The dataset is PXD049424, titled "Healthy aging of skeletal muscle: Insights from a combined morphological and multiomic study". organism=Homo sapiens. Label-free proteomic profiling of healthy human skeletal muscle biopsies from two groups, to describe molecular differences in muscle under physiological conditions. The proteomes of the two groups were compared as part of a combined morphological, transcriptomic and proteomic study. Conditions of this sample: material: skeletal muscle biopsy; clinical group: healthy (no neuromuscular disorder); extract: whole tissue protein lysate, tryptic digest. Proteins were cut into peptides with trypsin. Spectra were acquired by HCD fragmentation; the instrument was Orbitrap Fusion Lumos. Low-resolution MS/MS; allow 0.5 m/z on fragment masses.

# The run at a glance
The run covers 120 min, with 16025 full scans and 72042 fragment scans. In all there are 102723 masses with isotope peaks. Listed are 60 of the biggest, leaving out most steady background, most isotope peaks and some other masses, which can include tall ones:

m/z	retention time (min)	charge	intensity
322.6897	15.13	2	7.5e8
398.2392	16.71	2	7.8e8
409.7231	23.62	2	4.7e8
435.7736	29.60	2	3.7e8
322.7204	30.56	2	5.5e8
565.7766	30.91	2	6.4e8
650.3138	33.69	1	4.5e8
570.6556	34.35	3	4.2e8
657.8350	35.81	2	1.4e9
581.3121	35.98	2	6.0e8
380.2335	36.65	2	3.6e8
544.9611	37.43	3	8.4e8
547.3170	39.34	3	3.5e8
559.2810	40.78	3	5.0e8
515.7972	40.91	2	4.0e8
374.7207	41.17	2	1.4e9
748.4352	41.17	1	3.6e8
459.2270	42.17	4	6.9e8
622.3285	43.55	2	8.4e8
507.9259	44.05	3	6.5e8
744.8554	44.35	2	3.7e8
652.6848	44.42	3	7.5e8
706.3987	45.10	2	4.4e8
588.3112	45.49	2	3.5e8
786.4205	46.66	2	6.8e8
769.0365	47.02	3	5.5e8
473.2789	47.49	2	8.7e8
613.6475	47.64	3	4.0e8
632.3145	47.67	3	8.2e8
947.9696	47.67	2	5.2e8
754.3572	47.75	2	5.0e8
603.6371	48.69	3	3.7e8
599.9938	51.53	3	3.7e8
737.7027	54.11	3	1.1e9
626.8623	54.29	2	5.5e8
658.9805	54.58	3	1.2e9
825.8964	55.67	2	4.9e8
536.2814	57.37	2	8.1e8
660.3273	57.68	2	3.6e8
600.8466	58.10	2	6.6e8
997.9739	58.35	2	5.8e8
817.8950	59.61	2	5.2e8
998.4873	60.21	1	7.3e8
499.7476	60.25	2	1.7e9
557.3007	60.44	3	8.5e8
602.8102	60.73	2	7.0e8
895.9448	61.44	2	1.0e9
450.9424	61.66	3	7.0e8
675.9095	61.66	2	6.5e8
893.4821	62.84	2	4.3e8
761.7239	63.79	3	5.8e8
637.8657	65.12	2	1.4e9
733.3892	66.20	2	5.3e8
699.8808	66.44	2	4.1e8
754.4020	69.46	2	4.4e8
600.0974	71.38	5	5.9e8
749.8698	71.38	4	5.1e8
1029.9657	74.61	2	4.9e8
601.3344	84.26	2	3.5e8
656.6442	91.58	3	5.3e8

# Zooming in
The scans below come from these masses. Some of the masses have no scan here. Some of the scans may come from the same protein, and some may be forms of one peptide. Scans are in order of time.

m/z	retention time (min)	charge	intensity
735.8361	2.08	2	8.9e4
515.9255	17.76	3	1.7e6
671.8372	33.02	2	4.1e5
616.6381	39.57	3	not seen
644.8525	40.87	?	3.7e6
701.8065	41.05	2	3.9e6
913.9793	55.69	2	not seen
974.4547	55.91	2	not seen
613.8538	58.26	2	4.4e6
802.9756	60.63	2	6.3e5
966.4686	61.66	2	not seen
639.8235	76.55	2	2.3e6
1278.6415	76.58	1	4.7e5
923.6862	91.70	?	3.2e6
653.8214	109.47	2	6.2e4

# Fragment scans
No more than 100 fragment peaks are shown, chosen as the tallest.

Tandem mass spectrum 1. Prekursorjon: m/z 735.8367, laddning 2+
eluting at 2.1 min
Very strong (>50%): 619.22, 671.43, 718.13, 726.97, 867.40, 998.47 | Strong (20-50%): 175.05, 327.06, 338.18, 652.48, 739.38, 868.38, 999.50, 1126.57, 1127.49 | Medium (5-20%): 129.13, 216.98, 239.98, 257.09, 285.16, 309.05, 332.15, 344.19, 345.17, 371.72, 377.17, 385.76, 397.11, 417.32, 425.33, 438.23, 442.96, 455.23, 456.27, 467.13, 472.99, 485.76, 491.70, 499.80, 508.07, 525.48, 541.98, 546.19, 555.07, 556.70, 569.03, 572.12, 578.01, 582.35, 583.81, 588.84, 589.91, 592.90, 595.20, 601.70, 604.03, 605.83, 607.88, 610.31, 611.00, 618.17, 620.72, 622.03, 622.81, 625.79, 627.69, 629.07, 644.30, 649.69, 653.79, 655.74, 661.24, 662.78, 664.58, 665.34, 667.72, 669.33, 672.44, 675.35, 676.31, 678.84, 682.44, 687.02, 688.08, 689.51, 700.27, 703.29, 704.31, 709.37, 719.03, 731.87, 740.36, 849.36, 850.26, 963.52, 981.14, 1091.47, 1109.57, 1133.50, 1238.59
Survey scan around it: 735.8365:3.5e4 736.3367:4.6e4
Peaks accounted for:
m/z 175.05: y1 +R
m/z 338.18: y2 +Y
m/z 467.13: y3 +E
m/z 595.20: y4 +K
m/z 652.48: y5 +G
m/z 739.38: y6 +S
m/z 867.40: y7 +Q
m/z 998.47: y8 +M
m/z 499.80: y8 2+
m/z 1126.57: y9 +Q
m/z 671.43: y11 2+ +SQ
m/z 216.98: b2 +ES
m/z 345.17: b3 +Q
m/z 1133.50: b10
m/z 327.06: b3-H2O
m/z 455.23: b4-H2O
m/z 726.97: p-H2O 2+
m/z 740.36: y6 isotope
m/z 868.38: y7 isotope
m/z 999.50: y8 isotope
m/z 1127.49: y9 isotope
Assignment: ESQQMQSGKEYR (confidence 99%)
Protein: Nebulin (NEB, P20929)

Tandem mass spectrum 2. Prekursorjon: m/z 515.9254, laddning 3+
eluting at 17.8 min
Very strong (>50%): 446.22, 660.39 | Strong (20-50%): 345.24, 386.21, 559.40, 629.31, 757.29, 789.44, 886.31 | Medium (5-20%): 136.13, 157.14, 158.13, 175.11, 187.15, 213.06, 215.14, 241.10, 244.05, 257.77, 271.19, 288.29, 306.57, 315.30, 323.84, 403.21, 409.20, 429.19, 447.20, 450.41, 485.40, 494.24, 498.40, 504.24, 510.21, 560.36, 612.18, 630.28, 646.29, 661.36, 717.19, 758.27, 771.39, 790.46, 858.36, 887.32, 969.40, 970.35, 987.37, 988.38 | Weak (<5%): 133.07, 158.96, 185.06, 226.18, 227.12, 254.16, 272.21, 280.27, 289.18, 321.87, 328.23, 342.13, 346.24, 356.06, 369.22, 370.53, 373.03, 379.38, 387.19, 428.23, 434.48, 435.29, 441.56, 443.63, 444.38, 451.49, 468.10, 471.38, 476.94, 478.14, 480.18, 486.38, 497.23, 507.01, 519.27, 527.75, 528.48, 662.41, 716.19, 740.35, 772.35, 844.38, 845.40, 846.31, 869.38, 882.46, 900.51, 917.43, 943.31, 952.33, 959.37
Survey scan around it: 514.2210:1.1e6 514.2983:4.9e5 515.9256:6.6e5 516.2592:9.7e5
Peaks accounted for:
m/z 175.11: y1 +R
m/z 288.29: y2 +L
m/z 345.24: y3 +G
m/z 446.22: y4 +T
m/z 559.40: y5 +I
m/z 660.39: y6 +T
m/z 789.44: y7 +E
m/z 917.43: y8 +Q
m/z 271.19: b2 +RN
m/z 386.21: b3 +D
m/z 629.31: b5 +QD
m/z 315.30: b5 2+
m/z 757.29: b6 +Q
m/z 886.31: b7 +E
m/z 443.63: b7 2+
m/z 987.37: b8 +T
m/z 494.24: b8 2+
m/z 157.14: y1-H2O
m/z 328.23: y3-NH3
m/z 428.23: y4-H2O
m/z 771.39: y7-H2O
m/z 254.16: b2-NH3
m/z 497.23: b4-NH3
m/z 612.18: b5-NH3
m/z 969.40: b8-H2O
m/z 485.40: b8-H2O 2+
m/z 387.19: b3 isotope
m/z 447.20: y4 isotope
m/z 560.36: y5 isotope
m/z 630.28: b5 isotope
m/z 661.36: y6 isotope
m/z 758.27: b6 isotope
m/z 772.35: y7-H2O isotope
m/z 790.46: y7 isotope
m/z 887.32: b7 isotope
m/z 988.38: b8 isotope
Assignment: RNDQDQETITGLR (confidence 99%)
Protein: Nebulin (NEB, P20929)

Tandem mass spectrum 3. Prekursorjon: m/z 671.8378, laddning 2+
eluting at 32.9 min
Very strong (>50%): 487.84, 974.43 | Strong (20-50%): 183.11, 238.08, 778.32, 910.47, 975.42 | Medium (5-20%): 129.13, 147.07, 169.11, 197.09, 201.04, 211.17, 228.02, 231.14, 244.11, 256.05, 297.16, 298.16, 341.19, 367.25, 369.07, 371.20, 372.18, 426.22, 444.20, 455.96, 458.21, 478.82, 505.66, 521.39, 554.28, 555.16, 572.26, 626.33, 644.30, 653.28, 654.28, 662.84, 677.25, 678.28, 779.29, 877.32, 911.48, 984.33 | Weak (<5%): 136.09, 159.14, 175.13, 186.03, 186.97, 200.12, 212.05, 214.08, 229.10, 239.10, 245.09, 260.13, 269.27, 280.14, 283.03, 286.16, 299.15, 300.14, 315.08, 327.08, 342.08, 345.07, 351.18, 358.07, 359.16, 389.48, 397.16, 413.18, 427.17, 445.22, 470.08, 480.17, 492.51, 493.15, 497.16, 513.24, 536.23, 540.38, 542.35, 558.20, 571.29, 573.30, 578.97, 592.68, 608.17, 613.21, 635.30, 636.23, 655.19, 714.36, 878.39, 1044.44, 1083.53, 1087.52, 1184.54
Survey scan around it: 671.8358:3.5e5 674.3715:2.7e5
Peaks accounted for:
m/z 175.13: y1 +R
m/z 677.25: y5
m/z 778.32: y6 +T
m/z 877.32: y7 +V
m/z 974.43: y8 +P
m/z 487.84: y8 2+
m/z 1087.52: y9 +L
m/z 1184.54: y10 +P
m/z 159.14: b2 +GT
m/z 256.05: b3 +P
m/z 369.07: b4 +L
m/z 286.16: y2-H2O
m/z 478.82: y8-H2O 2+
m/z 238.08: b3-H2O
m/z 351.18: b4-H2O
m/z 228.02: a3
m/z 341.19: a4
m/z 662.84: p-H2O 2+
m/z 678.28: y5 isotope
m/z 779.29: y6 isotope
m/z 878.39: y7 isotope
m/z 975.42: y8 isotope
Assignment: GTPLPVTPEM[Oxidation]ER (confidence 99%)
Protein: Nebulin (NEB, P20929)

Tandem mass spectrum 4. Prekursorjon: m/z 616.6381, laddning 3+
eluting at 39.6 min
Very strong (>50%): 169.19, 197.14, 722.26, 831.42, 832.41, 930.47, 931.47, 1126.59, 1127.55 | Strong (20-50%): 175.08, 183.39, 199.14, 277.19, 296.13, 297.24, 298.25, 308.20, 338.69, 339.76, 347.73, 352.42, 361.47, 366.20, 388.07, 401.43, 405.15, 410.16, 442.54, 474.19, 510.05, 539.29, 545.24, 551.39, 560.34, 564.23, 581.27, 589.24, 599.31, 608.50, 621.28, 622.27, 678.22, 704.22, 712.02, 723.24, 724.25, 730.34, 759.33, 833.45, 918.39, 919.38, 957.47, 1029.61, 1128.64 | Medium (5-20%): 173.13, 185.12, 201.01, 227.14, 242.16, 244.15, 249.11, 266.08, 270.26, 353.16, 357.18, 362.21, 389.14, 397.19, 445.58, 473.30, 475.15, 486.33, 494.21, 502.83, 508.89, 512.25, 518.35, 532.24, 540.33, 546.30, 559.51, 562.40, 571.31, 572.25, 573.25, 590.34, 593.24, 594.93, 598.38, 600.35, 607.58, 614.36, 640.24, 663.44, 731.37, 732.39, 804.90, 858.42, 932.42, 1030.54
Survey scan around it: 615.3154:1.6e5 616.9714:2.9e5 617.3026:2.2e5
Peaks accounted for:
m/z 175.08: y1 +R
m/z 405.15: y3 +TE
m/z 518.35: y4 +I
m/z 308.20: y5 2+ +P
m/z 730.34: y6 +D
m/z 831.42: y7 +T
m/z 930.47: y8 +V
m/z 1029.61: y9 +V
m/z 1126.59: y10 +P
m/z 614.36: y11 2+ +T
m/z 266.08: b2 +HK
m/z 474.19: b4 +GC[Trioxidation]
m/z 621.28: b5 +F
m/z 722.26: b6 +T
m/z 410.16: b7 2+ +P
m/z 918.39: b8 +V
m/z 249.11: b2-NH3
m/z 704.22: b6-H2O
m/z 593.24: a5
m/z 622.27: b5 isotope
m/z 723.24: b6 isotope
m/z 731.37: y6 isotope
m/z 832.41: y7 isotope
m/z 931.47: y8 isotope
m/z 1030.54: y9 isotope
m/z 1127.55: y10 isotope
Assignment: HKGC[Trioxidation]FTPVVTDPITER (confidence 80%)
Protein: Nebulin (NEB, P20929), if the peptide is right

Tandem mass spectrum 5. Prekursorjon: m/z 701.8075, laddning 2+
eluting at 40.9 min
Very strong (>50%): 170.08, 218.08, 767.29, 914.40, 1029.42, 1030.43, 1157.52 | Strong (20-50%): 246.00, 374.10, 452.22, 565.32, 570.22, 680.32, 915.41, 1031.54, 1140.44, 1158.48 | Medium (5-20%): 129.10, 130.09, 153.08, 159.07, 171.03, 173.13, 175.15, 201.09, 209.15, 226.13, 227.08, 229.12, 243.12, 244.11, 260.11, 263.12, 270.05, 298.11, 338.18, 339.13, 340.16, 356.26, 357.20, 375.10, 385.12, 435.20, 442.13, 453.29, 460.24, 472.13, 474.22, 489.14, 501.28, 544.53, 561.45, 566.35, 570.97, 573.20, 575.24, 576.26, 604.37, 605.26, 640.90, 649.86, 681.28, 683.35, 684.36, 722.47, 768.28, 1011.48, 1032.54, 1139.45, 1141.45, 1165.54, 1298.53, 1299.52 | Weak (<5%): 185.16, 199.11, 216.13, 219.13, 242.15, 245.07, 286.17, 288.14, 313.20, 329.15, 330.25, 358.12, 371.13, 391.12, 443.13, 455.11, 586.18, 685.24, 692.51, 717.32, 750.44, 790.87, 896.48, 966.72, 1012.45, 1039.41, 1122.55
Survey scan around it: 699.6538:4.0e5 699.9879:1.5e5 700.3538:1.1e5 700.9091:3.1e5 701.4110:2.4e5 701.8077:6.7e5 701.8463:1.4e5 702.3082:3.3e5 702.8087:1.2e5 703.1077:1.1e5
Peaks accounted for:
m/z 175.15: y1 +R
m/z 338.18: y2 +Y
m/z 452.22: y3 +N
m/z 565.32: y4 +I
m/z 680.32: y5 +D
m/z 767.29: y6 +S
m/z 914.40: y7 +F
m/z 1029.42: y8 +D
m/z 1157.52: y9 +Q
m/z 246.00: b2 +NM
m/z 374.10: b3 +Q
m/z 489.14: b4 +D
m/z 435.20: y3-NH3
m/z 896.48: y7-H2O
m/z 1011.48: y8-H2O
m/z 1139.45: y9-H2O
m/z 1140.44: y9-NH3
m/z 570.22: y9-H2O 2+
m/z 229.12: b2-NH3
m/z 356.26: b3-H2O
m/z 357.20: b3-NH3
m/z 472.13: b4-NH3
m/z 218.08: a2
m/z 453.29: y3 isotope
m/z 566.35: y4 isotope
m/z 681.28: y5 isotope
m/z 768.28: y6 isotope
m/z 915.41: y7 isotope
m/z 1030.43: y8 isotope
m/z 1141.45: y9-NH3 isotope
m/z 1158.48: y9 isotope
Assignment: NMQDFSDINYR (confidence 99%)
Protein: Nebulin (NEB, P20929)

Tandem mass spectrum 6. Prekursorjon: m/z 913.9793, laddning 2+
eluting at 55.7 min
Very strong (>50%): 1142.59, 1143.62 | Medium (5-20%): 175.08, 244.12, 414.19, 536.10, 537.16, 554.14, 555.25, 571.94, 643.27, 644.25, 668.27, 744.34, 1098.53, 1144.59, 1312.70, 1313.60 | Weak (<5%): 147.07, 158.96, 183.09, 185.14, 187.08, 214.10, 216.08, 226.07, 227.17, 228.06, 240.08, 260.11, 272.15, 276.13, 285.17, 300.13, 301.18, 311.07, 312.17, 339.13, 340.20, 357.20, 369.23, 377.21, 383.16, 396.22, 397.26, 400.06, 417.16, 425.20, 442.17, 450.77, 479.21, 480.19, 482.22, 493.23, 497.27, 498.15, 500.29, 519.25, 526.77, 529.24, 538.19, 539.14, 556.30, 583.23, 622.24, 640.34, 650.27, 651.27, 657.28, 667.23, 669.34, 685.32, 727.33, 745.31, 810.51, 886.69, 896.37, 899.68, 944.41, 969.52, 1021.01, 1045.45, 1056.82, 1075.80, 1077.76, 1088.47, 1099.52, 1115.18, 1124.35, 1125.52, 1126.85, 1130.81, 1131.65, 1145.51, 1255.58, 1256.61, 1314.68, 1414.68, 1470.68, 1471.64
Peaks accounted for:
m/z 175.08: y1 +R
m/z 417.16: y3 +IE
m/z 643.27: y5 +PE
m/z 744.34: y6 +T
m/z 944.41: y8 +TV
m/z 1045.45: y9 +T
m/z 1142.59: y10 +P
m/z 571.94: y10 2+
m/z 1255.58: y11 +I
m/z 1312.70: y12 +G
m/z 1470.68: y14 +GT
m/z 244.12: b2 +EN
m/z 357.20: b3 +L
m/z 414.19: b4 +G
m/z 685.32: b7 +TGI
m/z 529.24: y4-NH3
m/z 226.07: b2-H2O
m/z 339.13: b3-H2O
m/z 396.22: b4-H2O
m/z 497.27: b5-H2O
m/z 498.15: b5-NH3
m/z 554.14: b6-H2O
m/z 555.25: b6-NH3
m/z 667.23: b7-H2O
m/z 668.27: b7-NH3
m/z 216.08: a2
m/z 657.28: a7
m/z 556.30: b6-NH3 isotope
m/z 669.34: b7-NH3 isotope
m/z 745.31: y6 isotope
m/z 1143.62: y10 isotope
m/z 1471.64: y14 isotope
Assignment: ENLGTGIPTTVTPEIER (confidence 99%)
Protein: Nebulin (NEB, P20929)

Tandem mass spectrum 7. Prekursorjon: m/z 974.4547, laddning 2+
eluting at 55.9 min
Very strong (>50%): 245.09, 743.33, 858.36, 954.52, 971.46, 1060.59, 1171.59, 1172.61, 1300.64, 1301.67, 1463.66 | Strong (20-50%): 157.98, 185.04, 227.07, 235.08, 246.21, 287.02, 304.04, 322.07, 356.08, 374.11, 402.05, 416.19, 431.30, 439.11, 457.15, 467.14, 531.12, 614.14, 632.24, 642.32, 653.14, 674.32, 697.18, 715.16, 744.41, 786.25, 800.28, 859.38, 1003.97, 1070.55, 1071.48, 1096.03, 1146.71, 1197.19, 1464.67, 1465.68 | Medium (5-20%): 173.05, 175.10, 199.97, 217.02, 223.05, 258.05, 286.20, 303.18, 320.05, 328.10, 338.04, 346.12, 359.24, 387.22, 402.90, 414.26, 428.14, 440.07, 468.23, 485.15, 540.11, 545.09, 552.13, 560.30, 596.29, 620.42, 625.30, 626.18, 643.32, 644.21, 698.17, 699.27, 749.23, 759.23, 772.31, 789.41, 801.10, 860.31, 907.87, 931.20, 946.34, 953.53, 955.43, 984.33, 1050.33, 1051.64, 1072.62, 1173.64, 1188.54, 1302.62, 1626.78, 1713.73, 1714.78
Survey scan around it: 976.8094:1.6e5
Peaks accounted for:
m/z 175.10: y1 +R
m/z 303.18: y2 +Q
m/z 416.19: y3 +I
m/z 642.32: y5 +PE
m/z 743.33: y6 +T
m/z 858.36: y7 +D
m/z 971.46: y8 +L
m/z 1070.55: y9 +V
m/z 1171.59: y10 +T
m/z 1300.64: y11 +E
m/z 1463.66: y12 +Y
m/z 1626.78: y13 +Y
m/z 1713.73: y14 +S
m/z 235.08: b2 +SM[Oxidation]
m/z 322.07: b3 +S
m/z 485.15: b4 +Y
m/z 625.30: y5-NH3
m/z 217.02: b2-H2O
m/z 304.04: b3-H2O
m/z 467.14: b4-H2O
m/z 759.23: b6-H2O
m/z 457.15: a4
m/z 749.23: a6
m/z 468.23: b4-H2O isotope
m/z 643.32: y5 isotope
m/z 744.41: y6 isotope
m/z 859.38: y7 isotope
m/z 1071.48: y9 isotope
m/z 1172.61: y10 isotope
m/z 1301.67: y11 isotope
m/z 1464.67: y12 isotope
m/z 1714.78: y14 isotope
Assignment: SM[Oxidation]SYYETVLDTPEIQR (confidence 99%)
Protein: Nebulin (NEB, P20929)

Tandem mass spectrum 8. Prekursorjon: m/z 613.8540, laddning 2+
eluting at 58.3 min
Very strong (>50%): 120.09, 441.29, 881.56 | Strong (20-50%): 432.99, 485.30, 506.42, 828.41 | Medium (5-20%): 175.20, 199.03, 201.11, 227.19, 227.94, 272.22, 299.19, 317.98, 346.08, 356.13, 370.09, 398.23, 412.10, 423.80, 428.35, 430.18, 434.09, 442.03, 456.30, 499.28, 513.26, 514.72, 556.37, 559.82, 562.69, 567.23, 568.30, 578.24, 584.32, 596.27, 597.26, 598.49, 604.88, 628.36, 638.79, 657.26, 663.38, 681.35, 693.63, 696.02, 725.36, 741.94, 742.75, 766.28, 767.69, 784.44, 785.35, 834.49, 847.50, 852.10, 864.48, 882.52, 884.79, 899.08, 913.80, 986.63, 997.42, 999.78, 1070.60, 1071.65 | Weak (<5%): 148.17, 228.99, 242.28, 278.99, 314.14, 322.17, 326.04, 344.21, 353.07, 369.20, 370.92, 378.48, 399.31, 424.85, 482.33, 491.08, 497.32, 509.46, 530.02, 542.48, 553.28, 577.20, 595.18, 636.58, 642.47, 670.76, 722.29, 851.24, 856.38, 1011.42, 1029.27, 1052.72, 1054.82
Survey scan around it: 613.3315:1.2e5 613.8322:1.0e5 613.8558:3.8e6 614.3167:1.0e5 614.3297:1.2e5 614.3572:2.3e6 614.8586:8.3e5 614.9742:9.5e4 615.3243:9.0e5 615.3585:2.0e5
Peaks accounted for: no assignments
Assignment: unknown

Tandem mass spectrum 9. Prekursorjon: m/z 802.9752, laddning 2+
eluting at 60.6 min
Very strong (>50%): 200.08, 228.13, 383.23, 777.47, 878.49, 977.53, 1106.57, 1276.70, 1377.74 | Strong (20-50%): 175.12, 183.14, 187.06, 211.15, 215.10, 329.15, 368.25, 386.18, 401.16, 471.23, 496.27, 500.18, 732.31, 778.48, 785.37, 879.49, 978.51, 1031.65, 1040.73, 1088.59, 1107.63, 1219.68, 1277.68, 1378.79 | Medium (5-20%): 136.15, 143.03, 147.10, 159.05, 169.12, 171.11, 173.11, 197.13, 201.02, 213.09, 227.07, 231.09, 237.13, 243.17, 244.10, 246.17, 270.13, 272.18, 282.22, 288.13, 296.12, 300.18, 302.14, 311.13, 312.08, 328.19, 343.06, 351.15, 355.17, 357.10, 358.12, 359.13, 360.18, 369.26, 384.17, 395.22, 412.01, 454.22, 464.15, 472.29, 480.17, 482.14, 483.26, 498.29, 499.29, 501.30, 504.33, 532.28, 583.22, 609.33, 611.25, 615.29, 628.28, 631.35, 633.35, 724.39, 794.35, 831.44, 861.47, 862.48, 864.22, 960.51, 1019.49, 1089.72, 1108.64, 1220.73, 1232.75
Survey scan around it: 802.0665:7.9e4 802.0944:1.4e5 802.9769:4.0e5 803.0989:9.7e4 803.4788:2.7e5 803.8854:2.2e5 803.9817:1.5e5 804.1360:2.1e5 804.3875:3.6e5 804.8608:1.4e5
Peaks accounted for:
m/z 147.10: y1 +K
m/z 246.17: y2 +V
m/z 383.23: y3 +H
m/z 496.27: y4 +L
m/z 609.33: y5 +L
m/z 777.47: y7 +PA
m/z 878.49: y8 +T
m/z 977.53: y9 +V
m/z 1106.57: y10 +E
m/z 1219.68: y11 +L
m/z 1276.70: y12 +G
m/z 1377.74: y13 +T
m/z 228.13: b2 +NL
m/z 329.15: b3 +T
m/z 386.18: b4 +G
m/z 499.29: b5 +L
m/z 628.28: b6 +E
m/z 861.47: y8-NH3
m/z 960.51: y9-NH3
m/z 1088.59: y10-H2O
m/z 211.15: b2-NH3
m/z 311.13: b3-H2O
m/z 482.14: b5-NH3
m/z 611.25: b6-NH3
m/z 200.08: a2
m/z 471.23: a5
m/z 384.17: y3 isotope
m/z 778.48: y7 isotope
m/z 879.49: y8 isotope
m/z 978.51: y9 isotope
m/z 1089.72: y10-H2O isotope
m/z 1107.63: y10 isotope
m/z 1220.73: y11 isotope
m/z 1277.68: y12 isotope
m/z 1378.79: y13 isotope
Assignment: NLTGLEVTPALLHVK (confidence 99%)
Protein: Nebulin (NEB, P20929)

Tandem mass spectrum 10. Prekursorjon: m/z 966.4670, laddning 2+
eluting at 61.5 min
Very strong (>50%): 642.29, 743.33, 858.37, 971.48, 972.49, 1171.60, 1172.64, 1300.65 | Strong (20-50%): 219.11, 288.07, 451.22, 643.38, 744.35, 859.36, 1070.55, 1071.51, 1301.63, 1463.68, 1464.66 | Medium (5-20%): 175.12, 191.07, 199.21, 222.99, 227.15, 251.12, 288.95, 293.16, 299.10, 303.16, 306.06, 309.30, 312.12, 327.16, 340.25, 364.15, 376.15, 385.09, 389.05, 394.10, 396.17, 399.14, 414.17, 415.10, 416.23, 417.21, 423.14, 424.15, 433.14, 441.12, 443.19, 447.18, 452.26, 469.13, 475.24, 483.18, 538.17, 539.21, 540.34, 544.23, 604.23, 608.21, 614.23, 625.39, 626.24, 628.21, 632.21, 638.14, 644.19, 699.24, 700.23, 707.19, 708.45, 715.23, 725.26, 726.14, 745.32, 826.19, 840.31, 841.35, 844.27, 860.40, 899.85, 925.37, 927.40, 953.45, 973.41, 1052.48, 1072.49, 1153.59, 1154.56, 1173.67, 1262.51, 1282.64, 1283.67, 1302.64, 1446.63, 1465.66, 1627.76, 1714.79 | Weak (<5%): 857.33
Against scan 7, this peptide measures about 15.98 Da lighter. Shared peaks include scan 7's y5, y6, y7, y8, y9, y10, y11 and y12. Moved by the same mass: scan 7's b2 to 219.11, b3 to 306.06, b4 to 469.13.
Peaks accounted for:
m/z 175.12: y1 +R
m/z 303.16: y2 +Q
m/z 416.23: y3 +I
m/z 642.29: y5 +PE
m/z 743.33: y6 +T
m/z 858.37: y7 +D
m/z 971.48: y8 +L
m/z 1070.55: y9 +V
m/z 1171.60: y10 +T
m/z 1300.65: y11 +E
m/z 1463.68: y12 +Y
m/z 857.33: y14 2+ +SY
m/z 219.11: b2 +SM
m/z 306.06: b3 +S
m/z 469.13: b4 +Y
m/z 632.21: b5 +Y
m/z 399.14: y3-NH3
m/z 625.39: y5-NH3
m/z 725.26: y6-H2O
m/z 840.31: y7-H2O
m/z 841.35: y7-NH3
m/z 953.45: y8-H2O
m/z 1052.48: y9-H2O
m/z 1153.59: y10-H2O
m/z 1282.64: y11-H2O
m/z 1446.63: y12-NH3
m/z 288.07: b3-H2O
m/z 451.22: b4-H2O
m/z 614.23: b5-H2O
m/z 844.27: b7-H2O
m/z 191.07: a2
m/z 441.12: a4
m/z 604.23: a5
m/z 1262.51: a11
m/z 417.21: y3 isotope
m/z 643.38: y5 isotope
m/z 744.35: y6 isotope
m/z 859.36: y7 isotope
m/z 972.49: y8 isotope
m/z 1071.51: y9 isotope
m/z 1172.64: y10 isotope
m/z 1283.67: y11-H2O isotope
m/z 1301.63: y11 isotope
m/z 1464.66: y12 isotope
Assignment: SMSYYETVLDTPEIQR (confidence 90%)
Protein: Nebulin (NEB, P20929)

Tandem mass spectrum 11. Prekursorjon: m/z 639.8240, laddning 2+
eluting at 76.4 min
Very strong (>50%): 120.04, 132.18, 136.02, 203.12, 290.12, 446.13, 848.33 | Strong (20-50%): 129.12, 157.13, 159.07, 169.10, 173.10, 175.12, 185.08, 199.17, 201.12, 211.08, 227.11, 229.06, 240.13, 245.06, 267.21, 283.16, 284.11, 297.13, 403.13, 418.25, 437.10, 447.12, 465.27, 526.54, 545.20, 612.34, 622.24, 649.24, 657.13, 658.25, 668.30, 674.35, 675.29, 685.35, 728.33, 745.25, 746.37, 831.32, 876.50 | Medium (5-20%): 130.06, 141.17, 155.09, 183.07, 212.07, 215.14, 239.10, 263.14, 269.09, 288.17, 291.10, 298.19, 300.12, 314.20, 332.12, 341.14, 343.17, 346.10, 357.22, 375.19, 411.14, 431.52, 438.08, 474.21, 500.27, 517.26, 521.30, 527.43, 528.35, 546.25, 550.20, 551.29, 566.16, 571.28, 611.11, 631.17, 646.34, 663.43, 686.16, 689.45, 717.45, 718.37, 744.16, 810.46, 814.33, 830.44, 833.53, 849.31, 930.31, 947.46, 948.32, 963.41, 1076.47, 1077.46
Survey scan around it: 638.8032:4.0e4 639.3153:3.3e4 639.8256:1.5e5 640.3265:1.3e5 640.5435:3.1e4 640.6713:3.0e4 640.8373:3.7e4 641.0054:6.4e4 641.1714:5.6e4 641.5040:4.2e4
Peaks accounted for:
m/z 132.18: y1 +I
m/z 203.12: y2 +A
m/z 332.12: y3 +E
m/z 876.50: y8
m/z 159.07: b2 +TG
m/z 290.12: b3 +M
m/z 403.13: b4 +L
m/z 500.27: b5 +P
m/z 571.28: b6 +A
m/z 685.35: b7 +N
m/z 848.33: b8 +Y
m/z 947.46: b9 +V
m/z 1076.47: b10 +E
m/z 185.08: y2-H2O
m/z 314.20: y3-H2O
m/z 668.30: b7-NH3
m/z 831.32: b8-NH3
m/z 375.19: a4
m/z 136.02: immonium Y
m/z 686.16: b7 isotope
m/z 849.31: b8 isotope
Assignment: TGMLPANYVEAI (confidence 99%)
Protein: Nebulin (NEB, P20929) (or a close relative)

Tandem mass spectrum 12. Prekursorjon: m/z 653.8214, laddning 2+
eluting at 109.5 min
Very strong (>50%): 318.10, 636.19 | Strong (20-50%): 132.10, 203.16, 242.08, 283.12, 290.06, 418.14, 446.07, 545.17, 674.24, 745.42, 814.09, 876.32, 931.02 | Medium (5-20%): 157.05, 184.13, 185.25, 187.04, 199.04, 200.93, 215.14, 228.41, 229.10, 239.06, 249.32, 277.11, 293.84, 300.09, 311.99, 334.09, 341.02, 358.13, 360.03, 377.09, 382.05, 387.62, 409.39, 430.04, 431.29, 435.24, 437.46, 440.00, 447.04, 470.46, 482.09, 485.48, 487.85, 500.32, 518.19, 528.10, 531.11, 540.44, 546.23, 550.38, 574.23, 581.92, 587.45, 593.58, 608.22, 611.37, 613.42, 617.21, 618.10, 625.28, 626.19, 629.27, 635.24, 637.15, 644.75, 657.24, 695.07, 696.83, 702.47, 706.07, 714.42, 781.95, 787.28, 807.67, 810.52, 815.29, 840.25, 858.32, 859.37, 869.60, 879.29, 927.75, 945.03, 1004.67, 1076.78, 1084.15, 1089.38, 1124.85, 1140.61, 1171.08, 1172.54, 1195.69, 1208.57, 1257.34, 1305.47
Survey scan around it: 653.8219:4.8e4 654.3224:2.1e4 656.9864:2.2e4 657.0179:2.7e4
Relative to scan 11, the neutral mass is about 27.99 Da heavier. The peaks in common include that scan's y1 and y2. Moved by the same mass: that scan's b2 to 187.04, b3 to 318.10, b5 to 528.10.
Peaks accounted for:
m/z 132.10: y1 +I
m/z 203.16: y2 +A
m/z 187.04: b2 +[Formyl]-TG
m/z 318.10: b3 +M
m/z 528.10: b5 +LP
m/z 300.09: b3-H2O
m/z 290.06: a3
m/z 500.32: a5
m/z 431.29: y4 or b4
m/z 858.32: b8-H2O or y8-H2O
m/z 859.37: b8-NH3 or y8-NH3
m/z 876.32: y8 or b8
m/z 644.75: p-H2O 2+
Assignment: [Formyl]-TGMLPANYVEAI (confidence 90%)
Protein: Nebulin (NEB, P20929) (or a close relative)

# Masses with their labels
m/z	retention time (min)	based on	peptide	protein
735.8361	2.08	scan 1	ESQQMQSGKEYR	NEB
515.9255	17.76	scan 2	RNDQDQETITGLR	NEB
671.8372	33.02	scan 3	GTPLPVTPEM[Oxidation]ER	NEB
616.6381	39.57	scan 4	HKGC[Trioxidation]FTPVVTDPITER (uncertain)	NEB, if the peptide is right
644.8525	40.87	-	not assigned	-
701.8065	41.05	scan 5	NMQDFSDINYR	NEB
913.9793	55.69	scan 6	ENLGTGIPTTVTPEIER	NEB
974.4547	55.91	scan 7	SM[Oxidation]SYYETVLDTPEIQR	NEB
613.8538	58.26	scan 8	not assigned	-
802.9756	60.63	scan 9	NLTGLEVTPALLHVK	NEB
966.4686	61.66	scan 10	SMSYYETVLDTPEIQR	NEB
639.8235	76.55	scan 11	TGMLPANYVEAI	NEB (or a close relative)
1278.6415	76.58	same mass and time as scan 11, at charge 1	TGMLPANYVEAI	NEB (or a close relative)
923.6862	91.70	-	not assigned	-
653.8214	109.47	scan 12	[Formyl]-TGMLPANYVEAI	NEB (or a close relative)

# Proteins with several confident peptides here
- Scans 1, 2, 3, 5, 6, 7, 9, 10, 11 and 12: 8 peptides of Nebulin (NEB, P20929). These scans cover residues 7628-7639, 7650-7664, 7792-7807, 7919-7935, 7986-7997, 8320-8330, 8343-8355 and 8514-8525 of its 8525 residues. 1 of the peptides could also come from a close relative. Scan 4 may belong here too.